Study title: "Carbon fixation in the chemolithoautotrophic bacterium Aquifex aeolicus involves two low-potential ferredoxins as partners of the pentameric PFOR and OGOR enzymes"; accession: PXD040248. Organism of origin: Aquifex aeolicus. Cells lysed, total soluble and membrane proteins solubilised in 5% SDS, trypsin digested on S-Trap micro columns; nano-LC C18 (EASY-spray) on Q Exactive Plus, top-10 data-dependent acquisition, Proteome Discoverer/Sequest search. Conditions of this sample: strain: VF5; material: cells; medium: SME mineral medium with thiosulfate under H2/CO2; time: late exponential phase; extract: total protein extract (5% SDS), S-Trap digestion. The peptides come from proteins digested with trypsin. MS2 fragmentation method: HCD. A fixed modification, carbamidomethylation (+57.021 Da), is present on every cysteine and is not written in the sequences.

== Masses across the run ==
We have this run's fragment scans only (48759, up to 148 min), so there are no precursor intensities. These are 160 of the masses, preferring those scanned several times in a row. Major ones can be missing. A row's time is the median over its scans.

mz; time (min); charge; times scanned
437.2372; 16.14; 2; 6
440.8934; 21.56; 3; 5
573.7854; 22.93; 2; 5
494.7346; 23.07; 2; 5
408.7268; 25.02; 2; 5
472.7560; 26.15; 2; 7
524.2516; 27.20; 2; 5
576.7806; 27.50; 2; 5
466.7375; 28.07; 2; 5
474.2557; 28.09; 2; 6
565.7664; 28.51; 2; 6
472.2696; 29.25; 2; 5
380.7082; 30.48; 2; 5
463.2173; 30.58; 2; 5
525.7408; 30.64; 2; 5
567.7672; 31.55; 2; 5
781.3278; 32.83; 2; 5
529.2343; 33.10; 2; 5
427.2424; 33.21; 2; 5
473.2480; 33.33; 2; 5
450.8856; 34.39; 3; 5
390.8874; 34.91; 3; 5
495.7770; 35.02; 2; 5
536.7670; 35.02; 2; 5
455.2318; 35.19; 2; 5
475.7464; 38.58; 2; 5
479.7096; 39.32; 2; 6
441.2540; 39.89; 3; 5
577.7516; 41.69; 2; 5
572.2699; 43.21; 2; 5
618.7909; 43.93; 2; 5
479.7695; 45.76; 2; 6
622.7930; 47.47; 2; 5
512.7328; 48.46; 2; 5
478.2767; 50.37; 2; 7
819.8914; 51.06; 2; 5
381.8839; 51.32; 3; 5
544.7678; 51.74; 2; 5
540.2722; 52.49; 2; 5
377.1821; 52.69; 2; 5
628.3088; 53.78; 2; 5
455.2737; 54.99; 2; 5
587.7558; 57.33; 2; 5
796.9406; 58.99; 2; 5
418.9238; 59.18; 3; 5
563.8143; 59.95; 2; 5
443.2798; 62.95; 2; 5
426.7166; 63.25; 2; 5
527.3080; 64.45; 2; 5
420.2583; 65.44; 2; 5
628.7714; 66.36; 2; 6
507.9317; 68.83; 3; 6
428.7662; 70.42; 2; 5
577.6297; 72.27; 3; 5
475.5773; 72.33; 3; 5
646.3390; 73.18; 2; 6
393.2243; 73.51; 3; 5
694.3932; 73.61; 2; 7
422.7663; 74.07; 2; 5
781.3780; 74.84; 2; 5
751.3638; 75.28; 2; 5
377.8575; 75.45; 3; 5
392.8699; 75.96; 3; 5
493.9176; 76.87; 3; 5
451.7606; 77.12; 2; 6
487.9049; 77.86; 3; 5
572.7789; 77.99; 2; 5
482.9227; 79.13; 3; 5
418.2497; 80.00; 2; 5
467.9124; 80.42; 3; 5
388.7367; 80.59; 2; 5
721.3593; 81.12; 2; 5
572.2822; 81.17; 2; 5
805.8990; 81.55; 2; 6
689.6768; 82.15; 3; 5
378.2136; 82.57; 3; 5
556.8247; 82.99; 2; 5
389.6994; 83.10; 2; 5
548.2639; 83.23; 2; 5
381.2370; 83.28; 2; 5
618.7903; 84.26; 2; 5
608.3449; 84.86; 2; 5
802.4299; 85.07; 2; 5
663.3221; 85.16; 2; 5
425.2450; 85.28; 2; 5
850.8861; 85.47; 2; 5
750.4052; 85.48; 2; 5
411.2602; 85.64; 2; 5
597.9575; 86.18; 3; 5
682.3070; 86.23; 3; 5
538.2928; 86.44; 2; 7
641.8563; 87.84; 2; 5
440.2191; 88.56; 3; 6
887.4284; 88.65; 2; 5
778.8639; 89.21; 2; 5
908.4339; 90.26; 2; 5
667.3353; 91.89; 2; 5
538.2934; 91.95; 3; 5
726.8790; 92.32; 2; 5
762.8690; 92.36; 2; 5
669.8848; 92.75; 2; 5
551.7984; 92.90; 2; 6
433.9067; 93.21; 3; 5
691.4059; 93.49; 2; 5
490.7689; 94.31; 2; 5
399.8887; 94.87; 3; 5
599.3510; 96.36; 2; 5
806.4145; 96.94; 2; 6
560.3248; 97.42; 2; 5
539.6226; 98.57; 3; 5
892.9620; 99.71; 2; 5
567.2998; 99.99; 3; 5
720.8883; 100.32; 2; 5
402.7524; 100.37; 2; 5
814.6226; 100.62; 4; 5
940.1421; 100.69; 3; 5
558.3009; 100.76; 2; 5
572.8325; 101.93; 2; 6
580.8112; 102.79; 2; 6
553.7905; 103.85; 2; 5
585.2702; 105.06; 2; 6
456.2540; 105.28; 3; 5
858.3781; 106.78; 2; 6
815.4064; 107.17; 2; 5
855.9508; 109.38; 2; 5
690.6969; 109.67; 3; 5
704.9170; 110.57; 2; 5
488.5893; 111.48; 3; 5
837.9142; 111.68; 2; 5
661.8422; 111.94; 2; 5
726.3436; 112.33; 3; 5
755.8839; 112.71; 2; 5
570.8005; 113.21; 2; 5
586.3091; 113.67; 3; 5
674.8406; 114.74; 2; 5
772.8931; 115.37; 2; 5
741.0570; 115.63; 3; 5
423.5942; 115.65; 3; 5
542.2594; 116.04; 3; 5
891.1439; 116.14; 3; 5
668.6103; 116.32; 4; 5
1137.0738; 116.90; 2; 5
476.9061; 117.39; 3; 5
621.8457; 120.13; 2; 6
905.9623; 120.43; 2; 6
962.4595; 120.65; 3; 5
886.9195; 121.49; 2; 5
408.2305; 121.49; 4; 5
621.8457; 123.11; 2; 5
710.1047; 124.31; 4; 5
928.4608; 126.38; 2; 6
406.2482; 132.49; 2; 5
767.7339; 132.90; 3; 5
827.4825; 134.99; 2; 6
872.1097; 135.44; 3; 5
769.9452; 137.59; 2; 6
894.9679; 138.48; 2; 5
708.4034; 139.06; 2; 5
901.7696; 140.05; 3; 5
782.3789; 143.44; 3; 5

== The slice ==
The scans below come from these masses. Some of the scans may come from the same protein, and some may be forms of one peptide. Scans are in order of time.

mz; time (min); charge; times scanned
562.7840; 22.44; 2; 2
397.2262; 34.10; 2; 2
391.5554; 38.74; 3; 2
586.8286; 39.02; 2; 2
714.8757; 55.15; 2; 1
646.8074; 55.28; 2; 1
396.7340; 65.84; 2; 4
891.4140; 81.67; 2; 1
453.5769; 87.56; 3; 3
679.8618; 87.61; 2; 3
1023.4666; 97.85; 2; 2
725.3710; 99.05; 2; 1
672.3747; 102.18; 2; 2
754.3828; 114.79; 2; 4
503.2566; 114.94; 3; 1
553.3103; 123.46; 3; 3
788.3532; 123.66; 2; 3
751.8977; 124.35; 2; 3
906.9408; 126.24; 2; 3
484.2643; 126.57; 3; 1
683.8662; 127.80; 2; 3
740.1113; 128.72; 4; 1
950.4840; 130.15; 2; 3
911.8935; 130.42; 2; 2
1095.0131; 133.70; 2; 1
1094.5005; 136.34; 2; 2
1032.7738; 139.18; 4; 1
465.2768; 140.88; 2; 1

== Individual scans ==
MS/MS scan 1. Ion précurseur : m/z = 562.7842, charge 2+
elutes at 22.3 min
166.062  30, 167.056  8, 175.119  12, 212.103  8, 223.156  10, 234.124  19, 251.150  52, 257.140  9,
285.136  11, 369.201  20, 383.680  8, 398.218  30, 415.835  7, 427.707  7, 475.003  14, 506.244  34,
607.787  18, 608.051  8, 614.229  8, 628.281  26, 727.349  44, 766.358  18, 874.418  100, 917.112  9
Explained peaks:
- 175.12: y1
- 223.16: a2
- 251.15: b2
- 257.14: internal HF-28
- 285.14: internal HF
- 369.20: y3
- 398.22: b3
- 506.24: y9(2+)
- 628.28: y6
- 727.35: y7
- 874.42: y8
ID: IHFVGSDGHR 0.99
Protein: Beta sliding clamp (dnaN, O67725)

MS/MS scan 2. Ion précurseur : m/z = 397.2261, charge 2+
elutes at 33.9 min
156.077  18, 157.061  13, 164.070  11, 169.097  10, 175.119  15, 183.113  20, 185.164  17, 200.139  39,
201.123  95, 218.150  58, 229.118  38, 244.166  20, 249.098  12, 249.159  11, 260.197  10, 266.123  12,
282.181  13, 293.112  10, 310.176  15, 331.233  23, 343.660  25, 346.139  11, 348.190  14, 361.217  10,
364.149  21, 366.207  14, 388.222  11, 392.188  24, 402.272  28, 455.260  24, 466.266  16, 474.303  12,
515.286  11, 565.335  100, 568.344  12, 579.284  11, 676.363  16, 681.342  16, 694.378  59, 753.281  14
Explained peaks:
- 200.14: y2-18
- 201.12: a2
- 218.15: y2
- 229.12: b2
- 293.11: internal EY
- 331.23: y3
- 346.14: internal EYA-18
- 348.19: internal YAI
- 364.15: internal EYA
- 388.22: p-18(2+)
- 402.27: y4
- 565.34: y5
- 676.36: y6-18
- 694.38: y6
ID: VEYAIAK 0.99
Protein: Beta sliding clamp (dnaN, O67725)

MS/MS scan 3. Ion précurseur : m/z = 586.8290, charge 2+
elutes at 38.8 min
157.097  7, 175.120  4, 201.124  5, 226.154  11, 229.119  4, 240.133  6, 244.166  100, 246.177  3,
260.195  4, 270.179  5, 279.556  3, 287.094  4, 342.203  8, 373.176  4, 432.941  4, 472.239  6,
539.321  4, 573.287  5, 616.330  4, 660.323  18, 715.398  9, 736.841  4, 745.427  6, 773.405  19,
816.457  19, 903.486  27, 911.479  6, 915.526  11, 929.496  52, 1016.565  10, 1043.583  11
Explained peaks:
- 157.10: b2
- 201.12: internal IS
- 226.15: y2-18
- 229.12: internal VE
- 244.17: y2
- 270.18: b3
- 472.24: internal VEKD
- 539.32: b6-18
- 616.33: y5
- 715.40: y6
- 816.46: y7
- 903.49: y8
- 911.48: b9-18
- 929.50: b9
- 1016.57: y9
ID: GVISTVEKDPK 0.99
Protein: Carbamoyl phosphate synthase small chain (carA, O66727)

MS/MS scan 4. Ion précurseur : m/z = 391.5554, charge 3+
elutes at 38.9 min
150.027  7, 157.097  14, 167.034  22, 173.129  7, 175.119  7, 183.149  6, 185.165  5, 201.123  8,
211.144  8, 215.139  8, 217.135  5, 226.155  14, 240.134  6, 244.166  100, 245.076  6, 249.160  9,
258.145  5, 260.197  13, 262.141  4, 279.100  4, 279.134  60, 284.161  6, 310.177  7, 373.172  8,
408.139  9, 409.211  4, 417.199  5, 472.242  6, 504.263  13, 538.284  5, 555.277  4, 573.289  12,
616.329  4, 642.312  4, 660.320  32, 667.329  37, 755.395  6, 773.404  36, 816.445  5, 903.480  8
The same neutral mass as scan 3, in a different charge state and at about the same time. Recurring here: that scan's b2, y2, y5, y7 and y8.
Explained peaks:
- 157.10: b2
- 226.16: y2-18
- 244.17: y2
- 373.17: internal EKD
- 417.20: internal STVE
- 472.24: internal VEKD
- 616.33: y5
- 816.45: y7
- 903.48: y8
ID: GVISTVEKDPK 0.99
Protein: Carbamoyl phosphate synthase small chain (carA, O66727)

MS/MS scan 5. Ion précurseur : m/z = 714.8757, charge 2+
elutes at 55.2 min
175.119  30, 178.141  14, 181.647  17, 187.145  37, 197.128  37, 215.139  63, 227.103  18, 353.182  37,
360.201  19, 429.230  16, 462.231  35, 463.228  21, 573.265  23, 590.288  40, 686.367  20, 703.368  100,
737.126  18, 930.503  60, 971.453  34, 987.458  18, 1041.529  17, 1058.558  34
Explained peaks:
- 215.14: a2
- 353.18: b3-18
- 462.23: y4
- 573.27: y5-17
- 590.29: y5
- 703.37: y6
- 930.50: y8
- 1041.53: y9-17
- 1058.56: y9
ID: EIQQNILQNNSK 0.90
Protein: Flagellar protein FlaG (aq_2000, O67804)

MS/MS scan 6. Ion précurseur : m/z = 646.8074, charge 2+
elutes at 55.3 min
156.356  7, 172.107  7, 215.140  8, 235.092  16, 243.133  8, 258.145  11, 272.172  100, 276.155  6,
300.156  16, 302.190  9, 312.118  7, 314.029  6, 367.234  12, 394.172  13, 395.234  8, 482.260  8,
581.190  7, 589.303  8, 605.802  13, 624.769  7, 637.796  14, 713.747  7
Explained peaks: no assignments
ID: not identified

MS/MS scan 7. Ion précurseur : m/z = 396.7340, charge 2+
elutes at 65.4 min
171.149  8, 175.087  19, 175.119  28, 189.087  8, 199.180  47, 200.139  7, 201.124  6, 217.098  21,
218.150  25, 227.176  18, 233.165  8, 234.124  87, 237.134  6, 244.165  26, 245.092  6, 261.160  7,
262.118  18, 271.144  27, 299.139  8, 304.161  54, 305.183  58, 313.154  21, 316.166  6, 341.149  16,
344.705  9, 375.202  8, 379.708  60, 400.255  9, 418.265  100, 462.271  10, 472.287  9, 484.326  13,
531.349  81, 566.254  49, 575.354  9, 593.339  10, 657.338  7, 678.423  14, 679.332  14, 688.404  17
Explained peaks:
- 199.18: internal LL-28
- 200.14: y2-18
- 201.12: y2-17
- 218.15: y2
- 227.18: internal LL
- 233.17: internal FL-28
- 234.12: a2
- 245.09: b2-17
- 261.16: internal FL
- 262.12: b2
- 305.18: y3
- 375.20: b3
- 400.26: y4-18
- 418.27: y4
- 531.35: y5
- 678.42: y6
ID: NFLLSAK 0.99
Protein: Beta sliding clamp (dnaN, O67725)

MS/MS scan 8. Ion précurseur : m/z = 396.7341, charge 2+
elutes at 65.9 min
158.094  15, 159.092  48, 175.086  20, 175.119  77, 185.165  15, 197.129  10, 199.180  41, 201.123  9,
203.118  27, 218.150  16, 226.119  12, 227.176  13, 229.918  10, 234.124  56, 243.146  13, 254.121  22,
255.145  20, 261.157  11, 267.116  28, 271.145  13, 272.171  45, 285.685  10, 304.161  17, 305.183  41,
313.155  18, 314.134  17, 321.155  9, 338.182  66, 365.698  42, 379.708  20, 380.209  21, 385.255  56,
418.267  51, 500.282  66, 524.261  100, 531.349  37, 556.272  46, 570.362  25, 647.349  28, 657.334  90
The same precursor as scan 7 and at about the same time. The peaks in common include scan 7's y2, y3, y4 and y5.
Explained peaks:
- 201.12: y2-17
- 218.15: y2
- 234.12: a2
- 305.18: y3
- 418.27: y4
- 531.35: y5
ID: NFLLSAK 0.98
Protein: Beta sliding clamp (dnaN, O67725)

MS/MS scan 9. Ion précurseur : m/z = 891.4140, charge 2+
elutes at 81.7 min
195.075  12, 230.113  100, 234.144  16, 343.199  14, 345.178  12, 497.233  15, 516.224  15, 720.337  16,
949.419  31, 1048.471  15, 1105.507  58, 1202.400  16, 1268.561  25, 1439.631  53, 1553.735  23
Explained peaks:
- 230.11: b2
- 234.14: y2
- 343.20: b3
- 345.18: y3-18
- 497.23: b5-17
- 516.22: y9-17(2+)
- 720.34: y6
- 949.42: y8
- 1048.47: y9
- 1105.51: y10
- 1268.56: y11
- 1439.63: y13
ID: TQIGNYGVNDEDIESK 0.99
Protein: Carbamoyl phosphate synthase small chain (carA, O66727)

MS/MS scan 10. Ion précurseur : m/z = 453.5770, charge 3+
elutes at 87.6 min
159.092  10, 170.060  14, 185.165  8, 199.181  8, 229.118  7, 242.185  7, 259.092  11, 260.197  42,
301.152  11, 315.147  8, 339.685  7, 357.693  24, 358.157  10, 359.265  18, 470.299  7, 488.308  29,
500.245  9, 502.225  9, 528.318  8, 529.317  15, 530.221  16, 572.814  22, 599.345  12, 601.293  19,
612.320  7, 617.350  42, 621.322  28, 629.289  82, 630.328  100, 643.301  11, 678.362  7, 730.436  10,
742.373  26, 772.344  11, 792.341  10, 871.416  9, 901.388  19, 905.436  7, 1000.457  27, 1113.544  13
Explained peaks:
- 229.12: internal EV
- 242.19: y2-18
- 259.09: internal EE
- 260.20: y2
- 315.15: b5(2+)
- 359.27: y3
- 470.30: y4-18
- 488.31: y4
- 500.25: b4
- 530.22: internal DREE
- 572.81: y9(2+)
- 599.35: y5-18
- 601.29: a5
- 617.35: y5
- 621.32: y10-18(2+)
- 629.29: b5
- 630.33: y10(2+)
- 730.44: y6
- 742.37: b6
- 871.42: b7
- 1000.46: b8
ID: VDREELEEVLK 0.99
Protein: Beta sliding clamp (dnaN, O67725)

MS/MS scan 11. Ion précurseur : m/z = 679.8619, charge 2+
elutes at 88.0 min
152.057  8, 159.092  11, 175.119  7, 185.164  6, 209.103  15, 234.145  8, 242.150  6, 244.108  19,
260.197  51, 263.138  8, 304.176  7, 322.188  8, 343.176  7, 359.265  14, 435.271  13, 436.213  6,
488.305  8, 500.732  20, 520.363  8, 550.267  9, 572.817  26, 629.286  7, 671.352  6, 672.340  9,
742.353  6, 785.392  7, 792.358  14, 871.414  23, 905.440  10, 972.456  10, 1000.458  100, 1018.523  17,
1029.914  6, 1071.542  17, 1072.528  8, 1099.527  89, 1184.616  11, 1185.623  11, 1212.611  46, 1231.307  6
The same neutral mass as scan 10, at another charge and at about the same time. Recurring here: that scan's b5, b7, b8, y2, y3, y4 and y9(2+).
Explained peaks:
- 260.20: y2
- 359.27: y3
- 436.21: b7(2+)
- 488.31: y4
- 500.73: b8(2+)
- 550.27: b9(2+)
- 572.82: y9(2+)
- 629.29: b5
- 671.35: p-17(2+)
- 871.41: b7
- 1000.46: b8
- 1099.53: b9
- 1184.62: a10
- 1185.62: a10 M+1
- 1212.61: b10
ID: VDREELEEVLK 0.99
Protein: Beta sliding clamp (dnaN, O67725)

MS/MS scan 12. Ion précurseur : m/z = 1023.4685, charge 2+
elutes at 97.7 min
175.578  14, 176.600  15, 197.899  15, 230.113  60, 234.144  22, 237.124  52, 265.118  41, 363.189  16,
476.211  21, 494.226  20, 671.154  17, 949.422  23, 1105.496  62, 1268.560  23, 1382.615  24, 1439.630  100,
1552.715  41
Compared with scan 9, this peptide measures about 264.11 Da heavier. Recurring here: scan 9's y2, y8, y10, y11 and y13. Moved by the same mass: that scan's b2 to 494.23 (b4 here).
Explained peaks:
- 230.11: internal TQ
- 234.14: y2
- 237.12: a2
- 265.12: b2
- 363.19: y3
- 476.21: b4-18
- 494.23: b4
- 949.42: y8
- 1105.50: y10
- 1268.56: y11
- 1382.62: y12
- 1439.63: y13
- 1552.72: y14
ID: TYTQIGNYGVNDEDIESK 0.99
Protein: Carbamoyl phosphate synthase small chain (carA, O66727)

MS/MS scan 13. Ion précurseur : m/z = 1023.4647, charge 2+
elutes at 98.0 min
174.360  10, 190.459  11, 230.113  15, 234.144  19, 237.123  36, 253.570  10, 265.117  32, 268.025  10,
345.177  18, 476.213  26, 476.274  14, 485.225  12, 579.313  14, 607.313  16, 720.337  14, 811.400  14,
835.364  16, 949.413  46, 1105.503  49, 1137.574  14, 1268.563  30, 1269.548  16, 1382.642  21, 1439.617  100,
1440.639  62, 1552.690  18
The same precursor as scan 12 and at about the same time. Recurring here: that scan's b2, y2, y8, y10, y11, y13 and y14.
Explained peaks:
- 230.11: internal TQ
- 234.14: y2
- 237.12: a2
- 265.12: b2
- 345.18: y3-18
- 476.21: b4-18
- 476.27: y4
- 579.31: a5
- 607.31: b5
- 720.34: y6
- 835.36: y7
- 949.41: y8
- 1105.50: y10
- 1268.56: y11
- 1439.62: y13
- 1552.69: y14
ID: TYTQIGNYGVNDEDIESK 0.99
Protein: Carbamoyl phosphate synthase small chain (carA, O66727)

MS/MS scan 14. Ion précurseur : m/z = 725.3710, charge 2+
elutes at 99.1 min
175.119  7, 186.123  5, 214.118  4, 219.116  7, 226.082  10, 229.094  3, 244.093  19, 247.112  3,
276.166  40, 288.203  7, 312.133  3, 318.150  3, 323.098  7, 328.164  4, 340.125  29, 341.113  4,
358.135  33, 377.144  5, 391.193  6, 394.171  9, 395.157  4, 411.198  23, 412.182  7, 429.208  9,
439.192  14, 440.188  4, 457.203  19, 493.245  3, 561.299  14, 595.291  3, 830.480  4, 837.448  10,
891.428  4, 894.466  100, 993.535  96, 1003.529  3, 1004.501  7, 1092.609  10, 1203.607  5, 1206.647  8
Explained peaks:
- 175.12: y1
- 186.12: internal NV-28
- 214.12: internal NV
- 226.08: b2-18
- 229.09: internal NN
- 244.09: b2
- 276.17: y2
- 328.16: internal NNV
- 340.13: b3-18
- 341.11: b3-17
- 358.14: b3
- 391.19: y3
- 429.21: a4
- 439.19: b4-18
- 457.20: b4
- 561.30: y5
- 837.45: y7
- 894.47: y8
- 993.54: y9
- 1092.61: y10
- 1206.65: y11
ID: ENNVVGIYGIDTR 0.99
Protein: Carbamoyl phosphate synthase small chain (carA, O66727)

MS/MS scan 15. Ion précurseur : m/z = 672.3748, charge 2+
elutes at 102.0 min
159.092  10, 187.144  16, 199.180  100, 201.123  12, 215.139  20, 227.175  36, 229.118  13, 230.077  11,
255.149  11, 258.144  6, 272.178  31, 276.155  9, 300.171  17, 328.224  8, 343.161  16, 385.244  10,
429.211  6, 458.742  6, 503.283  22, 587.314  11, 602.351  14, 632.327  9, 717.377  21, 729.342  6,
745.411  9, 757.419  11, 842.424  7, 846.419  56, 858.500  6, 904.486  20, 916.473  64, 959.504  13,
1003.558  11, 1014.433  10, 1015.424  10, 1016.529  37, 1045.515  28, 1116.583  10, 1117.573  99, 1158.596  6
Explained peaks:
- 187.14: internal IT-28
- 199.18: a2
- 215.14: internal IT
- 227.18: b2
- 258.14: y2-18
- 276.16: y2
- 328.22: b3
- 385.24: b4
- 503.28: y4
- 602.35: y5
- 717.38: y6
- 846.42: y7
- 959.50: y8
- 1016.53: y9
- 1117.57: y10
ID: LITGIEDVNIEK 0.99
Protein: Beta sliding clamp (dnaN, O67725)

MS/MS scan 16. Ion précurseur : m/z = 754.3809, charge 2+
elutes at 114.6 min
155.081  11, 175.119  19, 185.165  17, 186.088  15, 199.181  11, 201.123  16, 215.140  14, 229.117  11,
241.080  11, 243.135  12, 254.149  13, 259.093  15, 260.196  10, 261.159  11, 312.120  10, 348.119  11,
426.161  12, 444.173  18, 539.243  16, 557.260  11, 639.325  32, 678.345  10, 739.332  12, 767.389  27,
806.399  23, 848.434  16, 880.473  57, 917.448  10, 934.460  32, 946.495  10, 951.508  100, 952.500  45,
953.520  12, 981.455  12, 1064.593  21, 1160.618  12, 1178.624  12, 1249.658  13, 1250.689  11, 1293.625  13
Explained peaks:
- 175.12: y1
- 186.09: internal AN
- 241.08: b2-18
- 259.09: b2
- 312.12: b3-18
- 426.16: b4-18
- 444.17: b4
- 539.24: b5-18
- 557.26: b5
- 639.33: y5
- 767.39: y6
- 880.47: y7
- 951.51: y8
- 1064.59: y9
- 1178.62: y10
- 1249.66: y11
ID: EEANIALQGMYLR 0.99
Protein: Beta sliding clamp (dnaN, O67725)

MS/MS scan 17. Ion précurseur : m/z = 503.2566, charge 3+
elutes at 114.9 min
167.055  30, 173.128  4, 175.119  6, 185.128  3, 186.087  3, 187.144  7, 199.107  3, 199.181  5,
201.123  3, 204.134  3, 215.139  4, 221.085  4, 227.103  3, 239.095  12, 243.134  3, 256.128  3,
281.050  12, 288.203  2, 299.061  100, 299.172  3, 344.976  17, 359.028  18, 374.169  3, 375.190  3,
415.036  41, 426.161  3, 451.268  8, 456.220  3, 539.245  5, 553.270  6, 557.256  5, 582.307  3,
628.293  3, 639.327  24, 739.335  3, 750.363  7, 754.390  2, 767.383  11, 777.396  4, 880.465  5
The same neutral mass as scan 16, in a different charge state and at about the same time. Recurring here: scan 16's b5, y1, y5, y6 and y7.
Explained peaks:
- 175.12: y1
- 288.20: y2
- 299.17: internal ANI
- 426.16: b4-18
- 451.27: y3
- 539.25: b5-18
- 557.26: b5
- 582.31: y4
- 628.29: b6
- 639.33: y5
- 750.36: y6-17
- 767.38: y6
- 880.47: y7
ID: EEANIALQGMYLR 0.99
Protein: Beta sliding clamp (dnaN, O67725)

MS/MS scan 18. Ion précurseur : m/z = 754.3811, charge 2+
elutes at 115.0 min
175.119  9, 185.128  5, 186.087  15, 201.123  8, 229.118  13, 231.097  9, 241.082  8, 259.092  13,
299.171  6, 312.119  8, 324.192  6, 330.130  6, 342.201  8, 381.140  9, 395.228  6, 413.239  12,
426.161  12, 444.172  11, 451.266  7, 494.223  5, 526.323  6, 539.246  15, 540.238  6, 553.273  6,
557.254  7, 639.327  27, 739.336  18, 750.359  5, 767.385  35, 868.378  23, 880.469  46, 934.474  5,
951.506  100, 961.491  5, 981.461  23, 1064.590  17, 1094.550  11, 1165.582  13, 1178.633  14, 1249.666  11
Same neutral mass as scan 17, at another charge and at about the same time. Shared peaks include that scan's b5, y1, y3, y5, y6 and y7.
Explained peaks:
- 175.12: y1
- 185.13: internal IA
- 186.09: internal AN
- 231.10: a2
- 241.08: b2-18
- 259.09: b2
- 299.17: internal ANI
- 312.12: b3-18
- 330.13: b3
- 426.16: b4-18
- 444.17: b4
- 451.27: y3
- 539.25: b5-18
- 557.25: b5
- 639.33: y5
- 750.36: y6-17
- 767.39: y6
- 880.47: y7
- 934.47: y8-17
- 951.51: y8
- 1064.59: y9
- 1178.63: y10
- 1249.67: y11
ID: EEANIALQGMYLR 0.99
Protein: Beta sliding clamp (dnaN, O67725)

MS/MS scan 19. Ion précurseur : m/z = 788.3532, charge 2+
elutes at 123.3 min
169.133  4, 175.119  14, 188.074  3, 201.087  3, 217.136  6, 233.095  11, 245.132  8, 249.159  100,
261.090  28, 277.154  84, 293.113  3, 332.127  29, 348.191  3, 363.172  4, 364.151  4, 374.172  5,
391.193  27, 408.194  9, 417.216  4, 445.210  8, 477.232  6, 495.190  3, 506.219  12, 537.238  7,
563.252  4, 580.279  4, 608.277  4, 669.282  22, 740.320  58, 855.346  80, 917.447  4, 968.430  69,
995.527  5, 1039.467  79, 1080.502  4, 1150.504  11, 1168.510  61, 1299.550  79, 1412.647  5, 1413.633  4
Explained peaks:
- 175.12: y1
- 201.09: internal EA
- 217.14: internal LM-28
- 233.10: internal ME-28
- 245.13: internal LM
- 249.16: a2
- 261.09: internal ME
- 277.15: b2
- 332.13: internal MEA
- 374.17: internal LME
- 391.19: y3
- 408.19: b3
- 445.21: internal LMEA
- 506.22: y4
- 537.24: b4
- 580.28: a5
- 608.28: b5
- 669.28: y5
- 740.32: y6
- 855.35: y7
- 968.43: y8
- 1039.47: y9
- 1150.50: y10-18
- 1168.51: y10
- 1299.55: y11
ID: YLMEALDAYDSER 0.99
Protein: Beta sliding clamp (dnaN, O67725)

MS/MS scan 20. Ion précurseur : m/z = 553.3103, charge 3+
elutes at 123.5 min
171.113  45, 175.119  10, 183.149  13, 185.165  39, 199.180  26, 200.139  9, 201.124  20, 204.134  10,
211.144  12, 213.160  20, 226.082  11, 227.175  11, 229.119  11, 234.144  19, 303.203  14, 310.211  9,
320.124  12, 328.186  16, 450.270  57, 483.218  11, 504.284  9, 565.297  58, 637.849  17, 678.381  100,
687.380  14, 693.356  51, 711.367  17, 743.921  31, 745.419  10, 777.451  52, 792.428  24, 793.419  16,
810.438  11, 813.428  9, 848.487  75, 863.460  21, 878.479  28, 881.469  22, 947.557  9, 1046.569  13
Explained peaks:
- 171.11: internal VA
- 183.15: internal PL-28
- 185.17: internal LV-28
- 201.12: internal ID-28
- 211.14: internal PL
- 213.16: internal LV
- 226.08: b2-18
- 229.12: internal ID
- 303.20: y3
- 310.21: internal PLV
- 320.12: internal DFG
- 328.19: internal VID
- 450.27: y4
- 483.22: b4-18
- 565.30: y5
- 678.38: y6
- 693.36: b6-18
- 711.37: b6
- 777.45: y7
- 792.43: b7-18
- 810.44: b7
- 848.49: y8
- 863.46: b8-18
- 881.47: b8
- 947.56: y9
ID: ENEKPLVAVIDFGVK 0.99
Protein: Carbamoyl phosphate synthase small chain (carA, O66727)

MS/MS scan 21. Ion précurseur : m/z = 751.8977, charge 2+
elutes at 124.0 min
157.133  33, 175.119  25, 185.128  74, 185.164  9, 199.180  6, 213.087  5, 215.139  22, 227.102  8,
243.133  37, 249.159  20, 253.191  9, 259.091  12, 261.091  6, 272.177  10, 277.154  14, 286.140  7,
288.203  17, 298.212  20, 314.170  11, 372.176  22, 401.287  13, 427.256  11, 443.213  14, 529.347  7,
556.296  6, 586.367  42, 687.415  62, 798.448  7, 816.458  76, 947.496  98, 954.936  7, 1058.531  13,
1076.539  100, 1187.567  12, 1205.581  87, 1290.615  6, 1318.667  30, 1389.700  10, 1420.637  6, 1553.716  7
Explained peaks: no assignments
ID: unknown

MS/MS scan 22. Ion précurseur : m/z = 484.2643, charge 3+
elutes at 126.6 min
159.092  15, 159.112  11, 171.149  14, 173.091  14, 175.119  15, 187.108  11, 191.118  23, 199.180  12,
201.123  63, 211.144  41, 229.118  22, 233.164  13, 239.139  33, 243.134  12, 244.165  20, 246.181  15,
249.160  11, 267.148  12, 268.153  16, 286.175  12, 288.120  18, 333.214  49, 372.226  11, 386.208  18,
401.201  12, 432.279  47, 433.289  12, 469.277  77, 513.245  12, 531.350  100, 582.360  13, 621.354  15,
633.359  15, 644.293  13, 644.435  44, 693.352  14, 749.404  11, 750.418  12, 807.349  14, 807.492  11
Explained peaks:
- 173.09: b2
- 246.18: y2
- 286.18: internal VVS
- 288.12: b3
- 333.21: y3
- 401.20: b4
- 432.28: y4
- 531.35: y5
- 644.29: b6
- 644.44: y6
- 807.35: b7
- 807.49: y7
ID: ATDLENYLVVSVK 0.99
Protein: Beta sliding clamp (dnaN, O67725)

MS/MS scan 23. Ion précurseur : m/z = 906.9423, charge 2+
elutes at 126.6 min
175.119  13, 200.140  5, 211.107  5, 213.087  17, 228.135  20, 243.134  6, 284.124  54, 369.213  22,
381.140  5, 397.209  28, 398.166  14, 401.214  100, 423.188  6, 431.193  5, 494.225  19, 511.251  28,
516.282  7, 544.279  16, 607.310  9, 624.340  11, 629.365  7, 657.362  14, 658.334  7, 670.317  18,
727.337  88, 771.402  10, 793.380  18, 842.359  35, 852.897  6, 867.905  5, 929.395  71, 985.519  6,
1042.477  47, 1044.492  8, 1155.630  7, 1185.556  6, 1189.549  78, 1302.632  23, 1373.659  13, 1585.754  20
Explained peaks:
- 175.12: y1
- 200.14: a2
- 211.11: b2-17
- 213.09: internal PD
- 228.14: b2
- 284.12: internal PDA
- 397.21: internal PDAI
- 398.17: internal NPDA
- 401.21: y3
- 423.19: b4-17
- 494.23: b5-17
- 511.25: b5
- 544.28: internal PDAIF
- 607.31: b6-17
- 624.34: b6
- 657.36: internal PDAIFL
- 670.32: y6
- 727.34: y7
- 771.40: b7
- 793.38: y15(2+)
- 842.36: y8
- 929.40: y9
- 1042.48: y10
- 1189.55: y11
- 1302.63: y12
- 1373.66: y13
- 1585.75: y15
ID: INPDAIFLSN[Deamidated]GPGDPER 0.99
Protein: Carbamoyl phosphate synthase small chain (carA, O66727)

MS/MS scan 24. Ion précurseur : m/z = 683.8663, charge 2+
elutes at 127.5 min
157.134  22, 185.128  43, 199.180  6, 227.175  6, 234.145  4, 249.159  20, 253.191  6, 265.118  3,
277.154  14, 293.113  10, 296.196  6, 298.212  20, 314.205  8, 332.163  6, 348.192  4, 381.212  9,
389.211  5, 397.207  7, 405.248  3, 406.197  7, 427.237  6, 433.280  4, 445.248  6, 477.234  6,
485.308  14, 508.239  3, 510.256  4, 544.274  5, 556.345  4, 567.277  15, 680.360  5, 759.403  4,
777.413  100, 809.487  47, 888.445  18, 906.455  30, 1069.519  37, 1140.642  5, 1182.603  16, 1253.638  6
Explained peaks:
- 157.13: a2
- 185.13: b2
- 234.15: y2
- 249.16: internal LY-28
- 265.12: internal YE-28
- 277.15: internal LY
- 293.11: internal YE
- 298.21: b3
- 348.19: internal ALY
- 381.21: y3
- 389.21: y7(2+)
- 397.21: internal EPLG
- 406.20: internal LYE
- 477.23: internal ALYE
- 510.26: y4
- 544.27: internal PLGEF
- 567.28: y5
- 680.36: y6
- 759.40: y7-18
- 777.41: y7
- 888.45: y8-18
- 906.46: y8
- 1069.52: y9
- 1182.60: y10
- 1253.64: y11
ID: LALYEPLGEFSK 0.99
Protein: Beta sliding clamp (dnaN, O67725)

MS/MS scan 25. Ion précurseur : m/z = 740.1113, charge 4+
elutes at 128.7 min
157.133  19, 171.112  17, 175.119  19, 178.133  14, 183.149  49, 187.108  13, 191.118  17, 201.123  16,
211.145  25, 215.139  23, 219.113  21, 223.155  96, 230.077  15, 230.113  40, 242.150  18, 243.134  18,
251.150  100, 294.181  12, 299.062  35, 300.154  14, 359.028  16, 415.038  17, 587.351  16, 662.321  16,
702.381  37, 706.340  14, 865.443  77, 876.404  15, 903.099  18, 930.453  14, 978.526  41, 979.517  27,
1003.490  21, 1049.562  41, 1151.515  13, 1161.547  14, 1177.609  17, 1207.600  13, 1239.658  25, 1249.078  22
Explained peaks:
- 223.16: a2
- 251.15: b2
- 294.18: y2
- 662.32: y11(2+)
- 876.40: y15(2+)
- 903.10: y23(3+)
- 1003.49: b18-17(2+)
- 1249.08: y21(2+)
ID: HLPIFAVQYHPEN[Deamidated]SPGPHDSYYLFK 0.30
Protein: Carbamoyl phosphate synthase small chain (carA, O66727), if the peptide is right

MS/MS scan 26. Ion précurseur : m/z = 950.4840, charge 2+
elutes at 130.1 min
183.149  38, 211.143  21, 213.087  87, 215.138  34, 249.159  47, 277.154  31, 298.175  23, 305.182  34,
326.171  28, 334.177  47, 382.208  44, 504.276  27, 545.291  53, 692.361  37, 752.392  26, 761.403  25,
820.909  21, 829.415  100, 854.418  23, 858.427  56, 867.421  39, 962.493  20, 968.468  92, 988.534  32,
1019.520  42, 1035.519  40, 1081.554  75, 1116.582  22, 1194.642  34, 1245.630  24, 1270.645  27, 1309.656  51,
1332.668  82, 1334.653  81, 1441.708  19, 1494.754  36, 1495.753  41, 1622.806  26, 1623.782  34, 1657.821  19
Explained peaks:
- 215.14: a2
- 305.18: y3
- 326.17: internal LPD
- 761.40: y7
- 820.91: y15-17(2+)
- 829.42: y15(2+)
- 988.53: y9
- 1116.58: y10
- 1245.63: y11
- 1332.67: y12
- 1657.82: y15
ID: ELPDISEQNLVEEVSAK 0.90
Protein: Carbamoyl phosphate synthase small chain (carA, O66727)
Another precursor seems to contribute: LYGAGQDLLTDTFSGNVK [z=2] - b2 277.15, b3 334.18, y5 504.28, y7 752.39, y8 867.42, y9 968.47, y10 1081.55, y11 1194.64, y12 1309.66, y16 1622.81

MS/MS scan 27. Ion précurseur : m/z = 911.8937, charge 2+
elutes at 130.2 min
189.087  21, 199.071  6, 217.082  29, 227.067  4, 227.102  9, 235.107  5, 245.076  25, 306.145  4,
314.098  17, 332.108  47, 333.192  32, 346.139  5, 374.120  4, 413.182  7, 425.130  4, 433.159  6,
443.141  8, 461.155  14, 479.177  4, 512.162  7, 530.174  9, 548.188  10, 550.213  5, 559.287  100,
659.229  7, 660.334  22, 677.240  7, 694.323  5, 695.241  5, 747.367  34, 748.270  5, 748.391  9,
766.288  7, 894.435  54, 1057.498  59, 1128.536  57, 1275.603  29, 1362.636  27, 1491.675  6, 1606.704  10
Explained peaks:
- 189.09: a2
- 199.07: b2-18
- 217.08: b2
- 227.07: internal ED-18
- 227.10: internal PE
- 235.11: internal SF
- 245.08: internal ED
- 306.15: internal SFA
- 314.10: b3-18
- 332.11: b3
- 333.19: y2
- 374.12: internal EDE
- 413.18: internal PEW
- 433.16: a4
- 443.14: b4-18
- 461.16: b4
- 479.18: internal DESF
- 530.17: b5-18
- 548.19: b5
- 559.29: y4
- 660.33: y5
- 677.24: b6-18
- 747.37: y6
- 766.29: b7
- 894.44: y7
- 1057.50: y8
- 1128.54: y9
- 1275.60: y10
- 1362.64: y11
- 1491.68: y12
- 1606.70: y13
ID: SEDESFAYFSTPEWK 0.99
Protein: Beta sliding clamp (dnaN, O67725)

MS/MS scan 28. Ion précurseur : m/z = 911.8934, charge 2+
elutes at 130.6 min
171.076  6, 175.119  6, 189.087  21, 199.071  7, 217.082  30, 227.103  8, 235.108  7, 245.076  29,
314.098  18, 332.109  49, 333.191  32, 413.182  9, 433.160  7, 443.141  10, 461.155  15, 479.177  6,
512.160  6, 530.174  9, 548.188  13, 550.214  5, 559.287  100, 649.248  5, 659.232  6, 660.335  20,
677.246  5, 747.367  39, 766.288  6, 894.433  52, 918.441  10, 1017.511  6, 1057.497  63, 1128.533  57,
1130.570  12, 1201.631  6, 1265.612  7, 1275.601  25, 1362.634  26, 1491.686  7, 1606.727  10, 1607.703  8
Same precursor as scan 27 and at about the same time. Recurring here: scan 27's y5, y6, y7, y8, y9, y10, y11 and y12.
Explained peaks:
- 189.09: a2
- 199.07: b2-18
- 217.08: b2
- 227.10: internal PE
- 235.11: internal SF
- 245.08: internal ED
- 314.10: b3-18
- 332.11: b3
- 333.19: y2
- 413.18: internal PEW
- 433.16: a4
- 443.14: b4-18
- 461.16: b4
- 479.18: internal DESF
- 530.17: b5-18
- 548.19: b5
- 559.29: y4
- 660.34: y5
- 677.25: b6-18
- 747.37: y6
- 766.29: b7
- 894.43: y7
- 1057.50: y8
- 1128.53: y9
- 1275.60: y10
- 1362.63: y11
- 1491.69: y12
ID: SEDESFAYFSTPEWK 0.99
Protein: Beta sliding clamp (dnaN, O67725)

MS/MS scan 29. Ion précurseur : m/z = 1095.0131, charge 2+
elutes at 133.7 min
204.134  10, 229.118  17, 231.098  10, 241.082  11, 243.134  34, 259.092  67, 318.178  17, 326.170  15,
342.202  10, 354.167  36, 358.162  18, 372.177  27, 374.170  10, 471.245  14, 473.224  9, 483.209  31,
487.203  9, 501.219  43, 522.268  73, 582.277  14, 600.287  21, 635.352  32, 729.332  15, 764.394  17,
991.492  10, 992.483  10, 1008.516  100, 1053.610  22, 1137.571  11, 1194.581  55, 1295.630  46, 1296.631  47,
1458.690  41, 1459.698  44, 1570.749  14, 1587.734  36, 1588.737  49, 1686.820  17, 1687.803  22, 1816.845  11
Explained peaks:
- 204.13: y2
- 229.12: internal EV
- 231.10: a2
- 241.08: b2-18
- 243.13: internal EI
- 259.09: b2
- 318.18: y3
- 342.20: internal IEV
- 354.17: b3-18
- 358.16: internal EVE
- 372.18: b3
- 374.17: internal EPF
- 471.25: internal EIEV
- 473.22: a4
- 483.21: b4-18
- 501.22: b4
- 522.27: y5
- 582.28: b5-18
- 600.29: b5
- 635.35: y6
- 729.33: b6
- 764.39: y7
- 991.49: y9-17
- 1008.52: y9
- 1194.58: y11
- 1295.63: y12
- 1296.63: y12 M+1
- 1458.69: y13
- 1459.70: y13 M+1
- 1587.73: y14
- 1588.74: y14 M+1
ID: EEIEVEYTGEPFEIGFNGK picked at isotope +2 0.99
Protein: Beta sliding clamp (dnaN, O67725)

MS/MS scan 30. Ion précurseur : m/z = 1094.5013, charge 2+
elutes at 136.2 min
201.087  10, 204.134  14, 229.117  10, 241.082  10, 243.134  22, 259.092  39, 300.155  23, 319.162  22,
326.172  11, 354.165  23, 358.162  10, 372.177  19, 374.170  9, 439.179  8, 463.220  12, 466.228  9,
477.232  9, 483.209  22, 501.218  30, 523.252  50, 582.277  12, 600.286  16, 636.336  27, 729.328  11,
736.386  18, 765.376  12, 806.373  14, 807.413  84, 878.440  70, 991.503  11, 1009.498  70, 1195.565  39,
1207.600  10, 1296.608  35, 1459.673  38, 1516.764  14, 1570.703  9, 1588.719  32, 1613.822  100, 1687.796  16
Explained peaks:
- 204.13: y2
- 229.12: internal EV
- 241.08: b2-18
- 243.13: internal EI
- 259.09: b2
- 300.16: internal EIG
- 319.16: y3
- 354.17: b3-18
- 358.16: internal EVE
- 372.18: b3
- 374.17: internal EPF
- 466.23: y4
- 483.21: b4-18
- 501.22: b4
- 523.25: y5
- 582.28: b5-18
- 600.29: b5
- 636.34: y6
- 729.33: b6
- 765.38: y7
- 1009.50: y9
- 1195.57: y11
- 1296.61: y12
- 1459.67: y13
- 1570.70: y14-18
- 1588.72: y14
- 1687.80: y15
ID: EEIEVEYTGEPFEIGFN[Deamidated]GK 0.99
Protein: Beta sliding clamp (dnaN, O67725)

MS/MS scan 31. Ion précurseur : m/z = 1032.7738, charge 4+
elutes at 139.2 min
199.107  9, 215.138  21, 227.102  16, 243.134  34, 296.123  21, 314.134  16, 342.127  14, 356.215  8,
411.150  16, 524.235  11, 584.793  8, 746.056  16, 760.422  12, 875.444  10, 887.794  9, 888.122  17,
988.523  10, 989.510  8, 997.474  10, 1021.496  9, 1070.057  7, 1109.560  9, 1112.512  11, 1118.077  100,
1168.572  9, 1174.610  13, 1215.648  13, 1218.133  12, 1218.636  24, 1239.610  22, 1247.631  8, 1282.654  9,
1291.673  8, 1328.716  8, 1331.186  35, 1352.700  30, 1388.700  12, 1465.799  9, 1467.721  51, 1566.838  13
Explained peaks:
- 199.11: internal PE-28
- 215.14: a2
- 227.10: internal PE
- 243.13: b2
- 296.12: internal PES-18
- 314.13: internal PES
- 342.13: internal DPE
- 356.22: b3
- 584.79: b10(2+)
- 760.42: y7
- 875.44: y8
- 887.79: y24(3+)
- 888.12: y24(3+) M+1
- 988.52: y9
- 1021.50: b9
- 1109.56: y20-17(2+)
- 1118.08: y20(2+)
- 1168.57: b10
- 1174.61: y21(2+)
- 1215.65: y11
- 1218.13: y22(2+)
- 1218.64: y22(2+) M+1
- 1239.61: b11
- 1282.65: y23(2+)
- 1328.72: y12
- 1331.19: y24(2+)
- 1352.70: b12
- 1388.70: y25(2+)
- 1465.80: y13
- 1467.72: b13
- 1566.84: y14
ID: IEITAQNHNFAIDPESLPEDVEVTHLNLLDNTVEGIK 0.99
Protein: Carbamoyl phosphate synthase small chain (carA, O66727)

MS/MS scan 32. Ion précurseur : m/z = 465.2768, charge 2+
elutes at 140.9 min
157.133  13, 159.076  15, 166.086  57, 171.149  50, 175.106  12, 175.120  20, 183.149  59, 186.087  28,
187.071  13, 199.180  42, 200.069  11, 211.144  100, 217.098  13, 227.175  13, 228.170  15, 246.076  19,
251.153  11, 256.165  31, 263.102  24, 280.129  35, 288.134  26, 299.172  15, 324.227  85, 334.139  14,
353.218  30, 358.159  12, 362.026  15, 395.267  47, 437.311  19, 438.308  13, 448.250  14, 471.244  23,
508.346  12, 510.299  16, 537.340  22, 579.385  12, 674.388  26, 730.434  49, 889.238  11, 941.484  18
Explained peaks:
- 166.09: y1
- 228.17: a3
- 256.17: b3
- 263.10: y2-17
- 280.13: y2
- 299.17: internal LAN
- 324.23: internal LPI
- 334.14: y3-17
- 353.22: b4
- 395.27: internal ALPI
- 437.31: internal LPIL
- 579.39: b6
- 674.39: y6
ID: AALPILANF 0.99
Protein: Beta sliding clamp (dnaN, O67725)

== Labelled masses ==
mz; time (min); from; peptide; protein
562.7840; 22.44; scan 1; IHFVGSDGHR; dnaN
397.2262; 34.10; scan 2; VEYAIAK; dnaN
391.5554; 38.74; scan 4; GVISTVEKDPK; carA
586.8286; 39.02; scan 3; GVISTVEKDPK; carA
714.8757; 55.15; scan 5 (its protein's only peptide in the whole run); EIQQNILQNNSK; Flagellar protein FlaG (O67804) (rests on one peptide)
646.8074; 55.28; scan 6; no label; -
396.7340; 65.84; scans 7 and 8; NFLLSAK; dnaN
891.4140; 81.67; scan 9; TQIGNYGVNDEDIESK; carA
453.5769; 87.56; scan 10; VDREELEEVLK; dnaN
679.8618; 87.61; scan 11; VDREELEEVLK; dnaN
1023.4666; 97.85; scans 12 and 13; TYTQIGNYGVNDEDIESK; carA
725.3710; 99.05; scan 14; ENNVVGIYGIDTR; carA
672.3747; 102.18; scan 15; LITGIEDVNIEK; dnaN
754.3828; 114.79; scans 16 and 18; EEANIALQGMYLR; dnaN
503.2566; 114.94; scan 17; EEANIALQGMYLR; dnaN
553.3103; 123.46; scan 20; ENEKPLVAVIDFGVK; carA
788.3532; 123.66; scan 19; YLMEALDAYDSER; dnaN
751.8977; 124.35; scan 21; no label; -
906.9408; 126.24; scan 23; INPDAIFLSN[Deamidated]GPGDPER; carA
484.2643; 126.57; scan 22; ATDLENYLVVSVK; dnaN
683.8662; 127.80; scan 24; LALYEPLGEFSK; dnaN
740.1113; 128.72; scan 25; HLPIFAVQYHPEN[Deamidated]SPGPHDSYYLFK (only a guess); carA, if the peptide is right
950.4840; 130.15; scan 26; ELPDISEQNLVEEVSAK; carA
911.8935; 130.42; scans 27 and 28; SEDESFAYFSTPEWK; dnaN
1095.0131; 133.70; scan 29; EEIEVEYTGEPFEIGFNGK picked at isotope +2; dnaN
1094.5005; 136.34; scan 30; EEIEVEYTGEPFEIGFN[Deamidated]GK; dnaN
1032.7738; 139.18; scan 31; IEITAQNHNFAIDPESLPEDVEVTHLNLLDNTVEGIK; carA
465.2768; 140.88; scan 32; AALPILANF; dnaN

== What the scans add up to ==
- Scans 1, 2, 7, 8, 10, 11, 15, 16, 17, 18, 19, 22, 24, 27, 28, 29, 30 and 32: 12 peptides of Beta sliding clamp (dnaN, O67725). These scans cover residues 5-15, 25-38, 46-58, 139-158, 164-185, 200-226 and 299-330 of its 363 residues.
- Scans 3, 4, 9, 12, 13, 14, 20, 23, 26 and 31: 8 peptides of Carbamoyl phosphate synthase small chain (carA, O66727). These scans cover residues 56-73, 104-116, 130-140, 148-164, 184-198, 227-243 and 300-336 of its 371 residues. Scan 25 may belong here too.